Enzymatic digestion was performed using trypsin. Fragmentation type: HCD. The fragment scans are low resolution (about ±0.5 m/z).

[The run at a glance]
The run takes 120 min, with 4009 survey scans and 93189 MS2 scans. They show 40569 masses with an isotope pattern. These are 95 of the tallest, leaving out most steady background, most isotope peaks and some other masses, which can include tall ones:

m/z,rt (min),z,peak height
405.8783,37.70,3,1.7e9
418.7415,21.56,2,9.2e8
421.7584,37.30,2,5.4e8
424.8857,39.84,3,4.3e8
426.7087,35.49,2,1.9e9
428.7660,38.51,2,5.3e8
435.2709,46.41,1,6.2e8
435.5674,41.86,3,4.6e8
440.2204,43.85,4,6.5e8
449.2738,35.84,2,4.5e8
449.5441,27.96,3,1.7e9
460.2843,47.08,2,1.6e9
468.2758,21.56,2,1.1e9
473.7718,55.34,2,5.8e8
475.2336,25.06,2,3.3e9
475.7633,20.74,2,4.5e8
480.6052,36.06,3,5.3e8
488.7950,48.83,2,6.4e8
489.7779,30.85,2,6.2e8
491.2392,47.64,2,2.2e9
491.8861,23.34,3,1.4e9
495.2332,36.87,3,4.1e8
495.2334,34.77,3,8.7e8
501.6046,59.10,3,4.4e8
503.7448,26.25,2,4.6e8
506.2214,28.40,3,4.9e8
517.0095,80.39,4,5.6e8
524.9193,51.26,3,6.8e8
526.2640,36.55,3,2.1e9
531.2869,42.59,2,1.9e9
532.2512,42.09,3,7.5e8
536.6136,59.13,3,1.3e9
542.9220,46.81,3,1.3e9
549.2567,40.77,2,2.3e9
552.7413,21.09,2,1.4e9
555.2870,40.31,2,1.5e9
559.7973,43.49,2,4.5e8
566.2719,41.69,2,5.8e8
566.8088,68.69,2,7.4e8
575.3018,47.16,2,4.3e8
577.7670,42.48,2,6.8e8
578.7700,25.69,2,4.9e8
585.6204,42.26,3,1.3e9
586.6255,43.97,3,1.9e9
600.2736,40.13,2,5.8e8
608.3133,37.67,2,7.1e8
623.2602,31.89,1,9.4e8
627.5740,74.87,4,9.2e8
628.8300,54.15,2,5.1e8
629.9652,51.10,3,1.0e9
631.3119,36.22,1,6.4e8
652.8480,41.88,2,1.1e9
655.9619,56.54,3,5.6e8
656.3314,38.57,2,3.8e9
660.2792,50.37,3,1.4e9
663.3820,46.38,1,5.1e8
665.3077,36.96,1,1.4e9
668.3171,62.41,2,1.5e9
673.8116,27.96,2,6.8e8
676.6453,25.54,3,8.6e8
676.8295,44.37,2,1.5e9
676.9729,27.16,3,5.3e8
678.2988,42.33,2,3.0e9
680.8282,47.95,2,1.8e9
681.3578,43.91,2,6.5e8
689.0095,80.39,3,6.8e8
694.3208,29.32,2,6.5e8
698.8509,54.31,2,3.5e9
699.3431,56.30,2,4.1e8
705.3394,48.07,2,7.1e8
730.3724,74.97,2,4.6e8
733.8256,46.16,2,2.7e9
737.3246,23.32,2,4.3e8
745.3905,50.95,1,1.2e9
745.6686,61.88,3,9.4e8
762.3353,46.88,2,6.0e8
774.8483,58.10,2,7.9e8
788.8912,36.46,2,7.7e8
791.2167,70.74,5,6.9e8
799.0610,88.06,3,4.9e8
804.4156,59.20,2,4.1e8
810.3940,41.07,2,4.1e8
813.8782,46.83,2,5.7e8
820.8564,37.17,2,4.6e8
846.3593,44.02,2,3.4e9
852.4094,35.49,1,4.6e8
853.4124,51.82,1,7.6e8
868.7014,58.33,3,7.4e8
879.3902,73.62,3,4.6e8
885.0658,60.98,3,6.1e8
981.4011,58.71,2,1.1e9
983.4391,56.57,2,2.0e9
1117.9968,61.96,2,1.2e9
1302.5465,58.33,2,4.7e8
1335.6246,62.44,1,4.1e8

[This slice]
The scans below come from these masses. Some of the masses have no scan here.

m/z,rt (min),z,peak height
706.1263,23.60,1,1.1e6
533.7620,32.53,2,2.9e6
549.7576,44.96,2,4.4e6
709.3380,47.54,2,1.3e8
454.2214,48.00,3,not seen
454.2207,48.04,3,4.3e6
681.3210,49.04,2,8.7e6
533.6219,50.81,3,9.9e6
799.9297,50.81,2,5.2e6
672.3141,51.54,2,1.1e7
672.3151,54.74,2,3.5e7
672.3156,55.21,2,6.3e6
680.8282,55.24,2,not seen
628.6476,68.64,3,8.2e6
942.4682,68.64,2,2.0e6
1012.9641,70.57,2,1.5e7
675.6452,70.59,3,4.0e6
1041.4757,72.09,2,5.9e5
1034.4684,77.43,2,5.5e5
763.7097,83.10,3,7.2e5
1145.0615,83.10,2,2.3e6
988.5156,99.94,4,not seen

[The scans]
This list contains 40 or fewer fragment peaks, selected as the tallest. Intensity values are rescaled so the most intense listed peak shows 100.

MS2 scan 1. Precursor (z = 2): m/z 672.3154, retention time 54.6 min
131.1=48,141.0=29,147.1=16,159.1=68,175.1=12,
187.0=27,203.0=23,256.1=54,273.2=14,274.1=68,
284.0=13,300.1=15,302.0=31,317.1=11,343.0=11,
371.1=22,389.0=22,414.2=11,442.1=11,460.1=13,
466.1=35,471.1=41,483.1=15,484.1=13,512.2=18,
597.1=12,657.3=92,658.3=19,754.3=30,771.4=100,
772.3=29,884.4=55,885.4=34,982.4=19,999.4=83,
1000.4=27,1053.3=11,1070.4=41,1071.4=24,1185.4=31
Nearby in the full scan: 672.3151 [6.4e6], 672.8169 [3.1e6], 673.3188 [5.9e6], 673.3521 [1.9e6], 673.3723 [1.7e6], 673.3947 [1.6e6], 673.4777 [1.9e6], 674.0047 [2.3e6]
Sequence: ASDADLNWN[Ammonia-loss]NLK - very weak; alternatively ASDADLNWNN[Ammonia-loss]LK - very weak
The doubt is over which residue is modified.
Annotated peaks (first sequence):
131.1=48 a_2,141.0=29 b_2-H2O,147.1=16 y_1,159.1=68 Imm-W,175.1=12 unassigned,
187.0=27 unassigned,203.0=23 unassigned,256.1=54 unassigned,273.2=14 unassigned,274.1=68 b_3,
284.0=13 unassigned,300.1=15 unassigned,302.0=31 unassigned,317.1=11 a_4,343.0=11 unassigned,
371.1=22 unassigned,389.0=22 unassigned,414.2=11 unassigned,442.1=11 b_5-H2O,460.1=13 b_5,
466.1=35 unassigned,471.1=41 y_4,483.1=15 unassigned,484.1=13 unassigned,512.2=18 unassigned,
597.1=12 unassigned,657.3=92 y_5,658.3=19 y_5 M+1,754.3=30 y_6-NH3,771.4=100 y_6,
772.3=29 y_6 M+1,884.4=55 y_7,885.4=34 y_7 M+1,982.4=19 y_8-NH3,999.4=83 y_8,
1000.4=27 y_8 M+1,1053.3=11 unassigned,1070.4=41 y_9,1071.4=24 y_9 M+1,1185.4=31 y_10

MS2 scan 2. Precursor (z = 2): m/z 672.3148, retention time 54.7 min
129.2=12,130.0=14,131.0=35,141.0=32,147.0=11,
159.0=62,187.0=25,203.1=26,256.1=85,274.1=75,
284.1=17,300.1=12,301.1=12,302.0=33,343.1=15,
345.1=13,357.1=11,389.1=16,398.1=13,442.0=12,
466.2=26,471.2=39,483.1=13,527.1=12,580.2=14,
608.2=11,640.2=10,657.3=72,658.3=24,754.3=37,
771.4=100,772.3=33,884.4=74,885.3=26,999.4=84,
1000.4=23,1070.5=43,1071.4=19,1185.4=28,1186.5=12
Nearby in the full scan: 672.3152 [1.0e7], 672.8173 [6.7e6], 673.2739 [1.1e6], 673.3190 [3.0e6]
Sequence: ASDADLNWNN[Ammonia-loss]LK - weak; alternatively ASDADLNWN[Ammonia-loss]NLK - very weak
The doubt is over which residue is modified.
Annotated peaks (first sequence):
129.2=12 unassigned,130.0=14 y_1-NH3,131.0=35 a_2,141.0=32 b_2-H2O,147.0=11 y_1,
159.0=62 unassigned,187.0=25 unassigned,203.1=26 unassigned,256.1=85 b_3-H2O,274.1=75 b_3,
284.1=17 unassigned,300.1=12 unassigned,301.1=12 unassigned,302.0=33 unassigned,343.1=15 unassigned,
345.1=13 b_4,357.1=11 y_3,389.1=16 unassigned,398.1=13 unassigned,442.0=12 b_5-H2O,
466.2=26 unassigned,471.2=39 y_4,483.1=13 unassigned,527.1=12 unassigned,580.2=14 unassigned,
608.2=11 unassigned,640.2=10 y_5-NH3,657.3=72 y_5,658.3=24 y_5 M+1,754.3=37 y_6-NH3,
771.4=100 y_6,772.3=33 y_6 M+1,884.4=74 y_7,885.3=26 y_7 M+1,999.4=84 y_8,
1000.4=23 y_8 M+1,1070.5=43 y_9,1071.4=19 y_9 M+1,1185.4=28 y_10,1186.5=12 y_10 M+1

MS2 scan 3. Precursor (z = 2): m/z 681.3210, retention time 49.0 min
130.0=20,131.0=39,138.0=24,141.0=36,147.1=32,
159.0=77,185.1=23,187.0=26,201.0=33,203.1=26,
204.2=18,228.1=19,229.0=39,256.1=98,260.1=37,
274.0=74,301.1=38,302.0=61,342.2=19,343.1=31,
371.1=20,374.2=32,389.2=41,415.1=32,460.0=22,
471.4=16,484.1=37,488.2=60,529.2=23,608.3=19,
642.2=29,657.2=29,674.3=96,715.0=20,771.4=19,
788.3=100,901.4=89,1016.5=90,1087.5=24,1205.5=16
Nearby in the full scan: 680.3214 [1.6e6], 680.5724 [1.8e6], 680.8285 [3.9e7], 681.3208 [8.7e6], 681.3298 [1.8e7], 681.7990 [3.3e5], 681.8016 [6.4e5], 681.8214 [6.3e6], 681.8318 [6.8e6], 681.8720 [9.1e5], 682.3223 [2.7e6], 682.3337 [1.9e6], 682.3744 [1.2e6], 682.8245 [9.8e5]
Sequence: ASDADLNWNNLK selected as M+1 - very weak
Annotated peaks:
130.0=20 y_1-NH3,131.0=39 a_2,138.0=24 unassigned,141.0=36 b_2-H2O,147.1=32 y_1,
159.0=77 unassigned,185.1=23 unassigned,187.0=26 unassigned,201.0=33 unassigned,203.1=26 unassigned,
204.2=18 unassigned,228.1=19 unassigned,229.0=39 unassigned,256.1=98 b_3-H2O,260.1=37 y_2,
274.0=74 b_3,301.1=38 unassigned,302.0=61 unassigned,342.2=19 unassigned,343.1=31 unassigned,
371.1=20 unassigned,374.2=32 y_3,389.2=41 unassigned,415.1=32 unassigned,460.0=22 b_5,
471.4=16 unassigned,484.1=37 unassigned,488.2=60 y_4,529.2=23 unassigned,608.3=19 unassigned,
642.2=29 unassigned,657.2=29 unassigned,674.3=96 y_5,715.0=20 unassigned,771.4=19 y_6-NH3,
788.3=100 y_6,901.4=89 y_7,1016.5=90 y_8,1087.5=24 y_9,1205.5=16 unassigned

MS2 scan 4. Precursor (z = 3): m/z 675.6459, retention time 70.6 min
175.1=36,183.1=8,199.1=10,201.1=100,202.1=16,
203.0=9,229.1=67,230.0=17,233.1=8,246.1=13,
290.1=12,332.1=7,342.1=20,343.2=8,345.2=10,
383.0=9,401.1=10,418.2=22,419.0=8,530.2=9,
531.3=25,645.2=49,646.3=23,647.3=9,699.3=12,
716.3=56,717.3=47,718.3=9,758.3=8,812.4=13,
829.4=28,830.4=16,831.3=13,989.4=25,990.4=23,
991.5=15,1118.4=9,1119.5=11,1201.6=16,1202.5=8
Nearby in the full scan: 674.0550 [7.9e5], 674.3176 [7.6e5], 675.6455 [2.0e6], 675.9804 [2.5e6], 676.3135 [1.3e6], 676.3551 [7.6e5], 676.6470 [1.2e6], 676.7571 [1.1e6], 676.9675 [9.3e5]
Sequence: DLLFSDDTEC[Carbamidomethyl]LANLQDR - very strong
Annotated peaks:
175.1=36 y_1,183.1=8 unassigned,199.1=10 unassigned,201.1=100 a_2,202.1=16 unassigned,
203.0=9 unassigned,229.1=67 b_2,230.0=17 unassigned,233.1=8 unassigned,246.1=13 unassigned,
290.1=12 y_2,332.1=7 unassigned,342.1=20 b_3,343.2=8 unassigned,345.2=10 unassigned,
383.0=9 unassigned,401.1=10 y_3-NH3,418.2=22 y_3,419.0=8 y_3 M+1,530.2=9 unassigned,
531.3=25 y_4,645.2=49 y_5,646.3=23 y_5 M+1,647.3=9 unassigned,699.3=12 y_6-NH3,
716.3=56 y_6,717.3=47 unassigned,718.3=9 unassigned,758.3=8 unassigned,812.4=13 y_7-NH3,
829.4=28 y_7,830.4=16 y_7 M+1,831.3=13 unassigned,989.4=25 y_8,990.4=23 unassigned,
991.5=15 unassigned,1118.4=9 y_9,1119.5=11 unassigned,1201.6=16 unassigned,1202.5=8 unassigned

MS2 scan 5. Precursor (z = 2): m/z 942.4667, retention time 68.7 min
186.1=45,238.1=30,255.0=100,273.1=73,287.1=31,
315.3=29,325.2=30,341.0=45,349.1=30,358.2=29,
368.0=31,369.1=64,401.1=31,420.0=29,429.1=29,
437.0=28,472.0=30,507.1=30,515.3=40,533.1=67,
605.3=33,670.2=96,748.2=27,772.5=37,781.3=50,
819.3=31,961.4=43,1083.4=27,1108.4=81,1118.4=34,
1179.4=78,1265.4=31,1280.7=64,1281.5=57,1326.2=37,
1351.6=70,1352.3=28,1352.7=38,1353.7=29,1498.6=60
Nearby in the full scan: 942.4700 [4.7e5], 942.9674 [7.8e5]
Sequence: ANSLFATAFYQHLADSK - very strong
Annotated peaks:
186.1=45 b_2,238.1=30 unassigned,255.0=100 b_3-H2O,273.1=73 b_3,287.1=31 unassigned,
315.3=29 unassigned,325.2=30 unassigned,341.0=45 unassigned,349.1=30 y_3,358.2=29 a_4,
368.0=31 b_4-H2O,369.1=64 b_4-NH3,401.1=31 unassigned,420.0=29 y_4,429.1=29 unassigned,
437.0=28 unassigned,472.0=30 unassigned,507.1=30 unassigned,515.3=40 b_5-H2O or y_5-H2O,533.1=67 y_5 or b_5,
605.3=33 unassigned,670.2=96 y_6,748.2=27 a_8,772.5=37 unassigned,781.3=50 unassigned,
819.3=31 unassigned,961.4=43 y_8,1083.4=27 unassigned,1108.4=81 y_9,1118.4=34 unassigned,
1179.4=78 y_10,1265.4=31 unassigned,1280.7=64 y_11,1281.5=57 y_11 M+1,1326.2=37 unassigned,
1351.6=70 y_12,1352.3=28 unassigned,1352.7=38 unassigned,1353.7=29 unassigned,1498.6=60 y_13

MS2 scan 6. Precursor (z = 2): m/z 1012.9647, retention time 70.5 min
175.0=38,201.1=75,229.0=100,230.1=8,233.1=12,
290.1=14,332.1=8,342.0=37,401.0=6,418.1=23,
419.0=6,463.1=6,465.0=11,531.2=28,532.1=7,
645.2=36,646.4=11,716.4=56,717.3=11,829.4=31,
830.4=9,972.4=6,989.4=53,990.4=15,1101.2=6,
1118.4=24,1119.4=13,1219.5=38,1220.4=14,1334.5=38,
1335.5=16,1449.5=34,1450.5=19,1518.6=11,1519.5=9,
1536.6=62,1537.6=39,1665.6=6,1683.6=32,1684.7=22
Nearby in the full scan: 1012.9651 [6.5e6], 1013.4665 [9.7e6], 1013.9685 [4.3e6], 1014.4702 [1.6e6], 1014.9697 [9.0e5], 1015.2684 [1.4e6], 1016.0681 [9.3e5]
Same neutral mass as scan 4, in a different charge state and at about the same time. The peaks in common include scan 4's y_2, y_3, y_4, y_5, y_6, y_7, y_8 and y_9.
Sequence: DLLFSDDTEC[Carbamidomethyl]LANLQDR - very strong
Annotated peaks:
175.0=38 y_1,201.1=75 a_2,229.0=100 b_2,230.1=8 unassigned,233.1=12 unassigned,
290.1=14 y_2,332.1=8 unassigned,342.0=37 b_3,401.0=6 y_3-NH3,418.1=23 y_3,
419.0=6 y_3 M+1,463.1=6 unassigned,465.0=11 unassigned,531.2=28 y_4,532.1=7 y_4 M+1,
645.2=36 y_5,646.4=11 y_5 M+1,716.4=56 y_6,717.3=11 y_6 M+1,829.4=31 y_7,
830.4=9 y_7 M+1,972.4=6 y_8-NH3,989.4=53 y_8,990.4=15 y_8 M+1,1101.2=6 unassigned,
1118.4=24 y_9,1119.4=13 y_9 M+1,1219.5=38 y_10,1220.4=14 y_10 M+1,1334.5=38 y_11,
1335.5=16 y_11 M+1,1449.5=34 y_12,1450.5=19 y_12 M+1,1518.6=11 y_13-H2O,1519.5=9 y_13-H2O M+1,
1536.6=62 y_13,1537.6=39 y_13 M+1,1665.6=6 y_14-H2O,1683.6=32 y_14,1684.7=22 y_14 M+1

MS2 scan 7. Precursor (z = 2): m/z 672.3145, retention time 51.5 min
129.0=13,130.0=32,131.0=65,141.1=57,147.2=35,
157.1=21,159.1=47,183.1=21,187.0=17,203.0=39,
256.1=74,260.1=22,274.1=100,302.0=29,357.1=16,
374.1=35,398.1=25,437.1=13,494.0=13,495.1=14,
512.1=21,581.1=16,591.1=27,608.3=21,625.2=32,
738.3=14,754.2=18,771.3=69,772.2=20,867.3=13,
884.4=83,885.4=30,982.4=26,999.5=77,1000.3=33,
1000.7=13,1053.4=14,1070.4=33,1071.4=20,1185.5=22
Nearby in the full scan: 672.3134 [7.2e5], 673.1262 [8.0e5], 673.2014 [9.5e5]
Sequence: ASDADLNWN[Ammonia-loss]NLK - very weak; alternatively ASDADLN[Ammonia-loss]WNNLK - very weak; alternatively ASDADLNWNN[Ammonia-loss]LK - very weak
The doubt is over which residue is modified.
Annotated peaks (first sequence):
129.0=13 y_1-H2O,130.0=32 y_1-NH3,131.0=65 a_2,141.1=57 b_2-H2O,147.2=35 y_1,
157.1=21 unassigned,159.1=47 unassigned,183.1=21 unassigned,187.0=17 unassigned,203.0=39 unassigned,
256.1=74 b_3-H2O,260.1=22 y_2,274.1=100 b_3,302.0=29 unassigned,357.1=16 y_3-NH3,
374.1=35 y_3,398.1=25 unassigned,437.1=13 unassigned,494.0=13 unassigned,495.1=14 unassigned,
512.1=21 unassigned,581.1=16 unassigned,591.1=27 unassigned,608.3=21 unassigned,625.2=32 unassigned,
738.3=14 unassigned,754.2=18 unassigned,771.3=69 y_6,772.2=20 y_6 M+1,867.3=13 y_7-NH3,
884.4=83 y_7,885.4=30 y_7 M+1,982.4=26 y_8-NH3,999.5=77 y_8,1000.3=33 y_8 M+1,
1000.7=13 unassigned,1053.4=14 y_9-NH3,1070.4=33 y_9,1071.4=20 y_9 M+1,1185.5=22 y_10

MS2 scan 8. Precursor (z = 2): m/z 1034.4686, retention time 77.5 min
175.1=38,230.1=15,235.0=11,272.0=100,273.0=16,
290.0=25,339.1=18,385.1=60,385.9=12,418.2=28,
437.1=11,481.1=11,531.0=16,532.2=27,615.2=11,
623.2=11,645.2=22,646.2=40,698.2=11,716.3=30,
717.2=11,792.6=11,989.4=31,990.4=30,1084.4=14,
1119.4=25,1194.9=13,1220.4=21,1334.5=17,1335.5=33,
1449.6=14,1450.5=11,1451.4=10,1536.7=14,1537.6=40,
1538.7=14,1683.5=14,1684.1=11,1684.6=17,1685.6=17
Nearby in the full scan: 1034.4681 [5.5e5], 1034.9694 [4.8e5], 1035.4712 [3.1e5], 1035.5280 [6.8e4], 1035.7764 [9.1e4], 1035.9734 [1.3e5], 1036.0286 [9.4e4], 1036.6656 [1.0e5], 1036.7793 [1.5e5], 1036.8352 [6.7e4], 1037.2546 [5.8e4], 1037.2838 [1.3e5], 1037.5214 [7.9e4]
Compared with scan 4, this peptide measures about 43.01 Da heavier. The peaks in common include that scan's y_1, y_2, y_3, y_5 and y_8. Moved by the same mass: scan 4's b_2 to 272.0, b_3 to 385.1.
Sequence: [Carbamyl]-DLLFSDDTEC[Carbamidomethyl]LANLQDR - strong
Annotated peaks:
175.1=38 y_1,230.1=15 unassigned,235.0=11 unassigned,272.0=100 b_2,273.0=16 unassigned,
290.0=25 y_2,339.1=18 unassigned,385.1=60 b_3,385.9=12 b_3 M+1,418.2=28 y_3,
437.1=11 unassigned,481.1=11 unassigned,531.0=16 unassigned,532.2=27 b_4,615.2=11 unassigned,
623.2=11 unassigned,645.2=22 y_5,646.2=40 unassigned,698.2=11 y_6-H2O,716.3=30 y_6 or b_6-H2O,
717.2=11 unassigned,792.6=11 unassigned,989.4=31 y_8,990.4=30 unassigned,1084.4=14 unassigned,
1119.4=25 unassigned,1194.9=13 unassigned,1220.4=21 unassigned,1334.5=17 y_11,1335.5=33 unassigned,
1449.6=14 y_12,1450.5=11 y_12 M+1,1451.4=10 unassigned,1536.7=14 y_13,1537.6=40 b_13,
1538.7=14 b_13 M+1,1683.5=14 y_14,1684.1=11 unassigned,1684.6=17 unassigned,1685.6=17 unassigned

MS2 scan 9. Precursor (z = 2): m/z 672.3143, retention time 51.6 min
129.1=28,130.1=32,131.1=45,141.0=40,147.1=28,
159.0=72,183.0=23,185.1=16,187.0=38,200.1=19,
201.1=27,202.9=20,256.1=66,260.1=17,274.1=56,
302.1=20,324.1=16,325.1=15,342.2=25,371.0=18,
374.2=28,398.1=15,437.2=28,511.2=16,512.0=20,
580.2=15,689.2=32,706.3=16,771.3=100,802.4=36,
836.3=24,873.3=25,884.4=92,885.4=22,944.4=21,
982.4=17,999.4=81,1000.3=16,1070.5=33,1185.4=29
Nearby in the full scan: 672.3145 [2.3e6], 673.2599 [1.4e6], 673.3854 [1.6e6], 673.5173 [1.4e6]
Sequence: ASDADLNWN[Ammonia-loss]NLK - weak; alternatively ASDADLN[Ammonia-loss]WNNLK - very weak
The doubt is over which residue is modified.
Annotated peaks (first sequence):
129.1=28 y_1-H2O,130.1=32 y_1-NH3,131.1=45 a_2,141.0=40 b_2-H2O,147.1=28 y_1,
159.0=72 unassigned,183.0=23 unassigned,185.1=16 unassigned,187.0=38 unassigned,200.1=19 unassigned,
201.1=27 unassigned,202.9=20 unassigned,256.1=66 b_3-H2O,260.1=17 y_2,274.1=56 b_3,
302.1=20 unassigned,324.1=16 unassigned,325.1=15 unassigned,342.2=25 unassigned,371.0=18 unassigned,
374.2=28 y_3,398.1=15 unassigned,437.2=28 unassigned,511.2=16 unassigned,512.0=20 unassigned,
580.2=15 unassigned,689.2=32 unassigned,706.3=16 unassigned,771.3=100 y_6,802.4=36 unassigned,
836.3=24 unassigned,873.3=25 b_8,884.4=92 y_7,885.4=22 y_7 M+1,944.4=21 unassigned,
982.4=17 y_8-NH3,999.4=81 y_8,1000.3=16 y_8 M+1,1070.5=33 y_9,1185.4=29 y_10

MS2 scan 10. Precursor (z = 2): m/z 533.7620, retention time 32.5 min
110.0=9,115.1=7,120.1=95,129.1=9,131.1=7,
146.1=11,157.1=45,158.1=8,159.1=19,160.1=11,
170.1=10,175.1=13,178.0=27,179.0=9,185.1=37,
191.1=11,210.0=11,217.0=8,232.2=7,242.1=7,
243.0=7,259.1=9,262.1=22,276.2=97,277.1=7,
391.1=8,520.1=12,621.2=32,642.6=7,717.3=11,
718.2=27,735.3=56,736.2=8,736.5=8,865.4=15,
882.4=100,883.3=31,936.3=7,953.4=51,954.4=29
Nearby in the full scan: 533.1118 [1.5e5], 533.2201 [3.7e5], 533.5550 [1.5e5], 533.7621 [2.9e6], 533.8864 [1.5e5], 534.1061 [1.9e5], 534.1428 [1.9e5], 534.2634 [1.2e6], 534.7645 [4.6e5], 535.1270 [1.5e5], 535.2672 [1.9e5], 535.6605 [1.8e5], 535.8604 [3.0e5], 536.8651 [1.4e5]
Sequence: IAFNTEDTR - very strong
Annotated peaks:
110.0=9 unassigned,115.1=7 unassigned,120.1=95 Imm-F,129.1=9 unassigned,131.1=7 unassigned,
146.1=11 unassigned,157.1=45 a_2,158.1=8 unassigned,159.1=19 unassigned,160.1=11 unassigned,
170.1=10 unassigned,175.1=13 y_1,178.0=27 unassigned,179.0=9 unassigned,185.1=37 b_2,
191.1=11 unassigned,210.0=11 unassigned,217.0=8 unassigned,232.2=7 unassigned,242.1=7 unassigned,
243.0=7 unassigned,259.1=9 y_2-NH3,262.1=22 unassigned,276.2=97 y_2,277.1=7 unassigned,
391.1=8 y_3,520.1=12 y_4,621.2=32 y_5,642.6=7 unassigned,717.3=11 y_6-H2O,
718.2=27 y_6-NH3,735.3=56 y_6,736.2=8 y_6 M+1,736.5=8 unassigned,865.4=15 y_7-NH3,
882.4=100 y_7,883.3=31 y_7 M+1,936.3=7 y_8-NH3,953.4=51 y_8,954.4=29 y_8 M+1

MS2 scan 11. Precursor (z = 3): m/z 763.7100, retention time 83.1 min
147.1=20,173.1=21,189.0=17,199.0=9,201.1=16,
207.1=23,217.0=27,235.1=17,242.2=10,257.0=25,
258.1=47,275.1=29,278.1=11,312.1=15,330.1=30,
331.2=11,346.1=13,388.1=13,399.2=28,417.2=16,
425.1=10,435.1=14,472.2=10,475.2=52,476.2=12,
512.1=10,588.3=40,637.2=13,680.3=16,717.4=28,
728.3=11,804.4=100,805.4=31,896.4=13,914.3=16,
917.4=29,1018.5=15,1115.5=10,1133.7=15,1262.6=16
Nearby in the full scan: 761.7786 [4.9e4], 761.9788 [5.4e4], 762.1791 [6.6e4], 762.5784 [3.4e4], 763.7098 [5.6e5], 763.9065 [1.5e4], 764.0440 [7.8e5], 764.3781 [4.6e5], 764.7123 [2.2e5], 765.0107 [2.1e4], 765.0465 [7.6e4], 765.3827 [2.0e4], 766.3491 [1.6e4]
Sequence: FSISSDYNLEDTLSELSIQK - very strong
Annotated peaks:
147.1=20 y_1,173.1=21 unassigned,189.0=17 unassigned,199.0=9 unassigned,201.1=16 unassigned,
207.1=23 a_2,217.0=27 b_2-H2O,235.1=17 b_2,242.2=10 unassigned,257.0=25 unassigned,
258.1=47 y_2-NH3,275.1=29 y_2,278.1=11 unassigned,312.1=15 unassigned,330.1=30 b_3-H2O,
331.2=11 unassigned,346.1=13 unassigned,388.1=13 y_3,399.2=28 unassigned,417.2=16 b_4-H2O,
425.1=10 unassigned,435.1=14 b_4,472.2=10 unassigned,475.2=52 y_4,476.2=12 y_4 M+1,
512.1=10 unassigned,588.3=40 y_5,637.2=13 b_6,680.3=16 unassigned,717.4=28 y_6,
728.3=11 unassigned,804.4=100 y_7,805.4=31 y_7 M+1,896.4=13 b_8-H2O,914.3=16 b_8,
917.4=29 y_8,1018.5=15 y_9,1115.5=10 y_10-H2O,1133.7=15 y_10,1262.6=16 y_11

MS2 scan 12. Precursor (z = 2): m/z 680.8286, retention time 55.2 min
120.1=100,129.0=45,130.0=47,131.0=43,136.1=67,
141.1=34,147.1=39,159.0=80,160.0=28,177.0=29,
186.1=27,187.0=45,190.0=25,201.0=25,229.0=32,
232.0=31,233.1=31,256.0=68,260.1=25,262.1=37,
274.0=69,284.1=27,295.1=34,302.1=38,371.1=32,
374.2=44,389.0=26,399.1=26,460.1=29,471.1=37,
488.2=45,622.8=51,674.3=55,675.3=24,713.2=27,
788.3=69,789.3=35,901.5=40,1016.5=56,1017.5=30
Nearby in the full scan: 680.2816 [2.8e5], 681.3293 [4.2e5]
Sequence: ASDADLNWNNLK - very strong
Annotated peaks:
120.1=100 unassigned,129.0=45 y_1-H2O,130.0=47 unassigned,131.0=43 unassigned,136.1=67 unassigned,
141.1=34 b_2-H2O,147.1=39 y_1,159.0=80 unassigned,160.0=28 unassigned,177.0=29 unassigned,
186.1=27 unassigned,187.0=45 unassigned,190.0=25 unassigned,201.0=25 unassigned,229.0=32 unassigned,
232.0=31 unassigned,233.1=31 unassigned,256.0=68 b_3-H2O,260.1=25 y_2,262.1=37 unassigned,
274.0=69 b_3,284.1=27 unassigned,295.1=34 unassigned,302.1=38 unassigned,371.1=32 unassigned,
374.2=44 y_3,389.0=26 unassigned,399.1=26 unassigned,460.1=29 b_5,471.1=37 unassigned,
488.2=45 y_4,622.8=51 unassigned,674.3=55 y_5,675.3=24 y_5 M+1,713.2=27 unassigned,
788.3=69 y_6,789.3=35 y_6 M+1,901.5=40 y_7,1016.5=56 y_8,1017.5=30 y_8 M+1

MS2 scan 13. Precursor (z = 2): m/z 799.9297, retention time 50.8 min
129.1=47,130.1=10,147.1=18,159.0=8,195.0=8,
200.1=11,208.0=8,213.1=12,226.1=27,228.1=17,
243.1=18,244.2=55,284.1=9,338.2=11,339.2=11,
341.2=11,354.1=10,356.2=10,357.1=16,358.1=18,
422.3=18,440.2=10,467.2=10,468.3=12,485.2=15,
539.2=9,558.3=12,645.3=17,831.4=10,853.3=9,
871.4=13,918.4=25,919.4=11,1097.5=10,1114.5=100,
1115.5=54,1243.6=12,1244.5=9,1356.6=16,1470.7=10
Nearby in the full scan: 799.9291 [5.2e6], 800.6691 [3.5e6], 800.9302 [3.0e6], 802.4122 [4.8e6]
Sequence: KNLEPVSWSSLNPK - very strong
Annotated peaks:
129.1=47 y_1-H2O,130.1=10 unassigned,147.1=18 y_1,159.0=8 Imm-W,195.0=8 unassigned,
200.1=11 unassigned,208.0=8 unassigned,213.1=12 unassigned,226.1=27 y_2-H2O or b_2-NH3,228.1=17 unassigned,
243.1=18 b_2,244.2=55 y_2,284.1=9 unassigned,338.2=11 b_3-H2O,339.2=11 b_3-NH3,
341.2=11 y_3-NH3,354.1=10 unassigned,356.2=10 b_3,357.1=16 unassigned,358.1=18 y_3,
422.3=18 unassigned,440.2=10 unassigned,467.2=10 b_4-H2O,468.3=12 b_4-NH3,485.2=15 b_4,
539.2=9 unassigned,558.3=12 y_5,645.3=17 y_6,831.4=10 y_7,853.3=9 unassigned,
871.4=13 unassigned,918.4=25 y_8,919.4=11 y_8 M+1,1097.5=10 y_10-NH3,1114.5=100 y_10,
1115.5=54 y_10 M+1,1243.6=12 y_11,1244.5=9 y_11 M+1,1356.6=16 y_12,1470.7=10 y_13

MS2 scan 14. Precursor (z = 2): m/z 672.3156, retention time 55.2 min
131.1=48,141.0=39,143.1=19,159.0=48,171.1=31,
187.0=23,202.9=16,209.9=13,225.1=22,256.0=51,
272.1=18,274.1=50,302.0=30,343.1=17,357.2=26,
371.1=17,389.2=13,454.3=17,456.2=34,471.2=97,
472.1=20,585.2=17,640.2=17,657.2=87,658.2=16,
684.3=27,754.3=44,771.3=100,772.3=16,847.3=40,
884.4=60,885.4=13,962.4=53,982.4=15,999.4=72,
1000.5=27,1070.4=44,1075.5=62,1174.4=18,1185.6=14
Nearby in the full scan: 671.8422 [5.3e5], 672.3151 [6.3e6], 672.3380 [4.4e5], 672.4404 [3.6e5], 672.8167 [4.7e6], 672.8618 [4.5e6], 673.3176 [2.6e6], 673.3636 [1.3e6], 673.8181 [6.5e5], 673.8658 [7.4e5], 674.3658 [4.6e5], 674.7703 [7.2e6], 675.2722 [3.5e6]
Against scan 12, this peptide measures about 17.03 Da lighter. Shared peaks include scan 12's b_3. Moved by the same mass: that scan's y_3 to 357.2, y_4 to 471.2, y_5 to 657.2, y_6 to 771.3, y_7 to 884.4.
Sequence: ASDADLNWNN[Ammonia-loss]LK - weak; alternatively ASDADLNWN[Ammonia-loss]NLK - very weak
The doubt is over which residue is modified.
Annotated peaks (first sequence):
131.1=48 a_2,141.0=39 b_2-H2O,143.1=19 unassigned,159.0=48 unassigned,171.1=31 unassigned,
187.0=23 unassigned,202.9=16 unassigned,209.9=13 unassigned,225.1=22 unassigned,256.0=51 b_3-H2O,
272.1=18 unassigned,274.1=50 b_3,302.0=30 unassigned,343.1=17 unassigned,357.2=26 y_3,
371.1=17 unassigned,389.2=13 unassigned,454.3=17 y_4-NH3,456.2=34 unassigned,471.2=97 y_4,
472.1=20 y_4 M+1,585.2=17 unassigned,640.2=17 y_5-NH3,657.2=87 y_5,658.2=16 y_5 M+1,
684.3=27 unassigned,754.3=44 y_6-NH3,771.3=100 y_6,772.3=16 y_6 M+1,847.3=40 unassigned,
884.4=60 y_7,885.4=13 y_7 M+1,962.4=53 unassigned,982.4=15 y_8-NH3,999.4=72 y_8,
1000.5=27 y_8 M+1,1070.4=44 y_9,1075.5=62 unassigned,1174.4=18 unassigned,1185.6=14 y_10

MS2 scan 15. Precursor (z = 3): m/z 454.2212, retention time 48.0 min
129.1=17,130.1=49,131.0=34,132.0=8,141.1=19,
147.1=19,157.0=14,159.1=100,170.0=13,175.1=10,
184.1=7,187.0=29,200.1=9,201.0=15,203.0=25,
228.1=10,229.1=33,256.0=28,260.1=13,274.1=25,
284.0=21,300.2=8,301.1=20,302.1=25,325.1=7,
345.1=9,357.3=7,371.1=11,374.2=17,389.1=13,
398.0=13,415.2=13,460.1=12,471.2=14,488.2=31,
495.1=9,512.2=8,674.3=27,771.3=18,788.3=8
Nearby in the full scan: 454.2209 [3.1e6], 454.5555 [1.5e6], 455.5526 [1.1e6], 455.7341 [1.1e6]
Same neutral mass as scan 12, in a different charge state, but 7 min earlier. The peaks in common include scan 12's b_3, b_5, y_1, y_2, y_3, y_4, y_5 and y_6.
Sequence: ASDADLNWNNLK - very strong
Annotated peaks:
129.1=17 y_1-H2O,130.1=49 y_1-NH3,131.0=34 unassigned,132.0=8 unassigned,141.1=19 b_2-H2O,
147.1=19 y_1,157.0=14 unassigned,159.1=100 unassigned,170.0=13 unassigned,175.1=10 unassigned,
184.1=7 unassigned,187.0=29 unassigned,200.1=9 unassigned,201.0=15 unassigned,203.0=25 unassigned,
228.1=10 unassigned,229.1=33 unassigned,256.0=28 b_3-H2O,260.1=13 y_2,274.1=25 b_3,
284.0=21 unassigned,300.2=8 unassigned,301.1=20 unassigned,302.1=25 unassigned,325.1=7 unassigned,
345.1=9 b_4,357.3=7 y_3-NH3,371.1=11 unassigned,374.2=17 y_3,389.1=13 unassigned,
398.0=13 unassigned,415.2=13 unassigned,460.1=12 b_5,471.2=14 y_4-NH3,488.2=31 y_4,
495.1=9 unassigned,512.2=8 unassigned,674.3=27 y_5,771.3=18 unassigned,788.3=8 y_6

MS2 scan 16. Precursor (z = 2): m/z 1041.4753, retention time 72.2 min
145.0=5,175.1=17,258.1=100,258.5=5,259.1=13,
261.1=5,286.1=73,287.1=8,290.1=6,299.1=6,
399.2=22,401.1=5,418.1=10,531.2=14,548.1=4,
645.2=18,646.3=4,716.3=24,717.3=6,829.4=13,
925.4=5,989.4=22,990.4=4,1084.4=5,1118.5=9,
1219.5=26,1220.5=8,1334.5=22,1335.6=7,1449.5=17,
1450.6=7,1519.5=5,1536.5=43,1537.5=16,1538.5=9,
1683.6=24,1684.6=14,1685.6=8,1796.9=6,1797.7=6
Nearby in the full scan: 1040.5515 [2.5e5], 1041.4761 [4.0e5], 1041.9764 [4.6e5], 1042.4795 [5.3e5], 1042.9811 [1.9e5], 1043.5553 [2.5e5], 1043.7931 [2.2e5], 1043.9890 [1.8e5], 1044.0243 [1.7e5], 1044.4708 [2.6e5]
Sequence: [Carbamidomethyl]-DLLFSDDTEC[Carbamidomethyl]LANLQDR - weak; alternatively D[Carbamidomethyl]LLFSDDTEC[Carbamidomethyl]LANLQDR - very weak
The doubt is over which residue is modified.
Annotated peaks (first sequence):
145.0=5 a_1,175.1=17 y_1,258.1=100 a_2,258.5=5 unassigned,259.1=13 unassigned,
261.1=5 unassigned,286.1=73 b_2,287.1=8 unassigned,290.1=6 y_2,299.1=6 unassigned,
399.2=22 b_3,401.1=5 y_3-NH3,418.1=10 y_3,531.2=14 y_4,548.1=4 unassigned,
645.2=18 y_5,646.3=4 y_5 M+1,716.3=24 y_6,717.3=6 y_6 M+1,829.4=13 y_7,
925.4=5 unassigned,989.4=22 y_8,990.4=4 y_8 M+1,1084.4=5 unassigned,1118.5=9 y_9,
1219.5=26 y_10,1220.5=8 y_10 M+1,1334.5=22 y_11,1335.6=7 y_11 M+1,1449.5=17 y_12,
1450.6=7 y_12 M+1,1519.5=5 y_13-NH3,1536.5=43 y_13,1537.5=16 y_13 M+1,1538.5=9 unassigned,
1683.6=24 y_14,1684.6=14 y_14 M+1,1685.6=8 unassigned,1796.9=6 y_15,1797.7=6 y_15 M+1

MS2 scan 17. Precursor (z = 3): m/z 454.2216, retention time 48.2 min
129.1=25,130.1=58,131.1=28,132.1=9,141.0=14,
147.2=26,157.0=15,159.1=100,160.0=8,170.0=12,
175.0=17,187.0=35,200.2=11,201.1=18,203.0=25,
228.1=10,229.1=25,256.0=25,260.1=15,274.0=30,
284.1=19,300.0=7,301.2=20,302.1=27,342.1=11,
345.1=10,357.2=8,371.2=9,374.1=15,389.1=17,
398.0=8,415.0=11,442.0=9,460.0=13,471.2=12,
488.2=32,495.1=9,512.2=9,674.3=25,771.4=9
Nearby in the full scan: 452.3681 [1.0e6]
The same neutral mass as scan 12, at another charge, but 7 min earlier. The peaks in common include scan 12's b_3, b_5, y_1, y_2, y_3, y_4 and y_5.
Sequence: ASDADLNWNNLK - very strong
Annotated peaks:
129.1=25 y_1-H2O,130.1=58 y_1-NH3,131.1=28 unassigned,132.1=9 unassigned,141.0=14 b_2-H2O,
147.2=26 y_1,157.0=15 unassigned,159.1=100 Imm-W,160.0=8 unassigned,170.0=12 unassigned,
175.0=17 unassigned,187.0=35 unassigned,200.2=11 unassigned,201.1=18 unassigned,203.0=25 unassigned,
228.1=10 unassigned,229.1=25 unassigned,256.0=25 b_3-H2O,260.1=15 y_2,274.0=30 b_3,
284.1=19 unassigned,300.0=7 unassigned,301.2=20 unassigned,302.1=27 unassigned,342.1=11 unassigned,
345.1=10 b_4,357.2=8 y_3-NH3,371.2=9 unassigned,374.1=15 y_3,389.1=17 unassigned,
398.0=8 unassigned,415.0=11 unassigned,442.0=9 unassigned,460.0=13 b_5,471.2=12 y_4-NH3,
488.2=32 y_4,495.1=9 unassigned,512.2=9 unassigned,674.3=25 y_5,771.4=9 unassigned

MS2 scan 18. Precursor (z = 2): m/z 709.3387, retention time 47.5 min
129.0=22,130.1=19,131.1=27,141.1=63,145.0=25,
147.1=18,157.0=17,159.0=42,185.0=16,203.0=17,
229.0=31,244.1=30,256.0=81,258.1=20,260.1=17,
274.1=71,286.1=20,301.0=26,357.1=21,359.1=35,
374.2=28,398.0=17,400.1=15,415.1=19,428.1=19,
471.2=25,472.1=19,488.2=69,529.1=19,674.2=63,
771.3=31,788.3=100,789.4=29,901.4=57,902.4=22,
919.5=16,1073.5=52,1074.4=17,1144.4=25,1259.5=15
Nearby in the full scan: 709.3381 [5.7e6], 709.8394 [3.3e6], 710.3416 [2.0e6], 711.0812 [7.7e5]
Compared with scan 17, the neutral mass is about 57.02 Da heavier. Shared peaks include that scan's b_3, y_1, y_2, y_3, y_4 and y_5.
Sequence: ASDAD[Carbamidomethyl]LNWNNLK - strong
Annotated peaks:
129.0=22 y_1-H2O,130.1=19 unassigned,131.1=27 a_2,141.1=63 b_2-H2O,145.0=25 unassigned,
147.1=18 y_1,157.0=17 unassigned,159.0=42 unassigned,185.0=16 unassigned,203.0=17 unassigned,
229.0=31 unassigned,244.1=30 unassigned,256.0=81 b_3-H2O,258.1=20 unassigned,260.1=17 y_2,
274.1=71 b_3,286.1=20 unassigned,301.0=26 unassigned,357.1=21 y_3-NH3,359.1=35 unassigned,
374.2=28 y_3,398.0=17 unassigned,400.1=15 unassigned,415.1=19 unassigned,428.1=19 unassigned,
471.2=25 y_4-NH3,472.1=19 unassigned,488.2=69 y_4,529.1=19 unassigned,674.2=63 y_5,
771.3=31 y_6-NH3,788.3=100 y_6,789.4=29 y_6 M+1,901.4=57 y_7,902.4=22 y_7 M+1,
919.5=16 unassigned,1073.5=52 y_8,1074.4=17 y_8 M+1,1144.4=25 y_9,1259.5=15 y_10

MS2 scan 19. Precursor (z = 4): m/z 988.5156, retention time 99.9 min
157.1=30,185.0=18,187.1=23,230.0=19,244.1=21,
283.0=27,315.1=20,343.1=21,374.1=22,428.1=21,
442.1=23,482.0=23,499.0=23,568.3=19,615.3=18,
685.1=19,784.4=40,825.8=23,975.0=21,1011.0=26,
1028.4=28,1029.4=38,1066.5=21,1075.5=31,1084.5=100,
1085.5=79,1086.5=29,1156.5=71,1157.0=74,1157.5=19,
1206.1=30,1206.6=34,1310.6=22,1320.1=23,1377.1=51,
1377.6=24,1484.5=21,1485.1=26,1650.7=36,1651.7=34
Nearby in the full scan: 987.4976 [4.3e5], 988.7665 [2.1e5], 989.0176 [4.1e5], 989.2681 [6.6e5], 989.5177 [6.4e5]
Sequence: not identified

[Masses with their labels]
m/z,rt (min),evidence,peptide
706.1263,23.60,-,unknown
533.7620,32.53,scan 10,IAFNTEDTR
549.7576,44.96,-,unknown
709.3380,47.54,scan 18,ASDAD[Carbamidomethyl]LNWNNLK
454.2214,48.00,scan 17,ASDADLNWNNLK
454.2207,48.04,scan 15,ASDADLNWNNLK
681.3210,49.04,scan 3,ASDADLNWNNLK selected as M+1 (only a guess)
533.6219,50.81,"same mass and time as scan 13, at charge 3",KNLEPVSWSSLNPK
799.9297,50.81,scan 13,KNLEPVSWSSLNPK
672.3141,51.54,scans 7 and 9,ASDADLNWN[Ammonia-loss]NLK (only a guess)
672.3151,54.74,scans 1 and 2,ASDADLNWNN[Ammonia-loss]LK (uncertain)
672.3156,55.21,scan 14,ASDADLNWNN[Ammonia-loss]LK (uncertain)
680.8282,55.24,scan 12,ASDADLNWNNLK
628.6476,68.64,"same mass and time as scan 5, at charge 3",ANSLFATAFYQHLADSK
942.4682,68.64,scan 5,ANSLFATAFYQHLADSK
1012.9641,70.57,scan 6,DLLFSDDTEC[Carbamidomethyl]LANLQDR
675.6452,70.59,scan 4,DLLFSDDTEC[Carbamidomethyl]LANLQDR
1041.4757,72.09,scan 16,[Carbamidomethyl]-DLLFSDDTEC[Carbamidomethyl]LANLQDR (only a guess)
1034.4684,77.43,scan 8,[Carbamyl]-DLLFSDDTEC[Carbamidomethyl]LANLQDR
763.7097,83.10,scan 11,FSISSDYNLEDTLSELSIQK
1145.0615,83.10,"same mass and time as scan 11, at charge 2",FSISSDYNLEDTLSELSIQK
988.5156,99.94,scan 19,unknown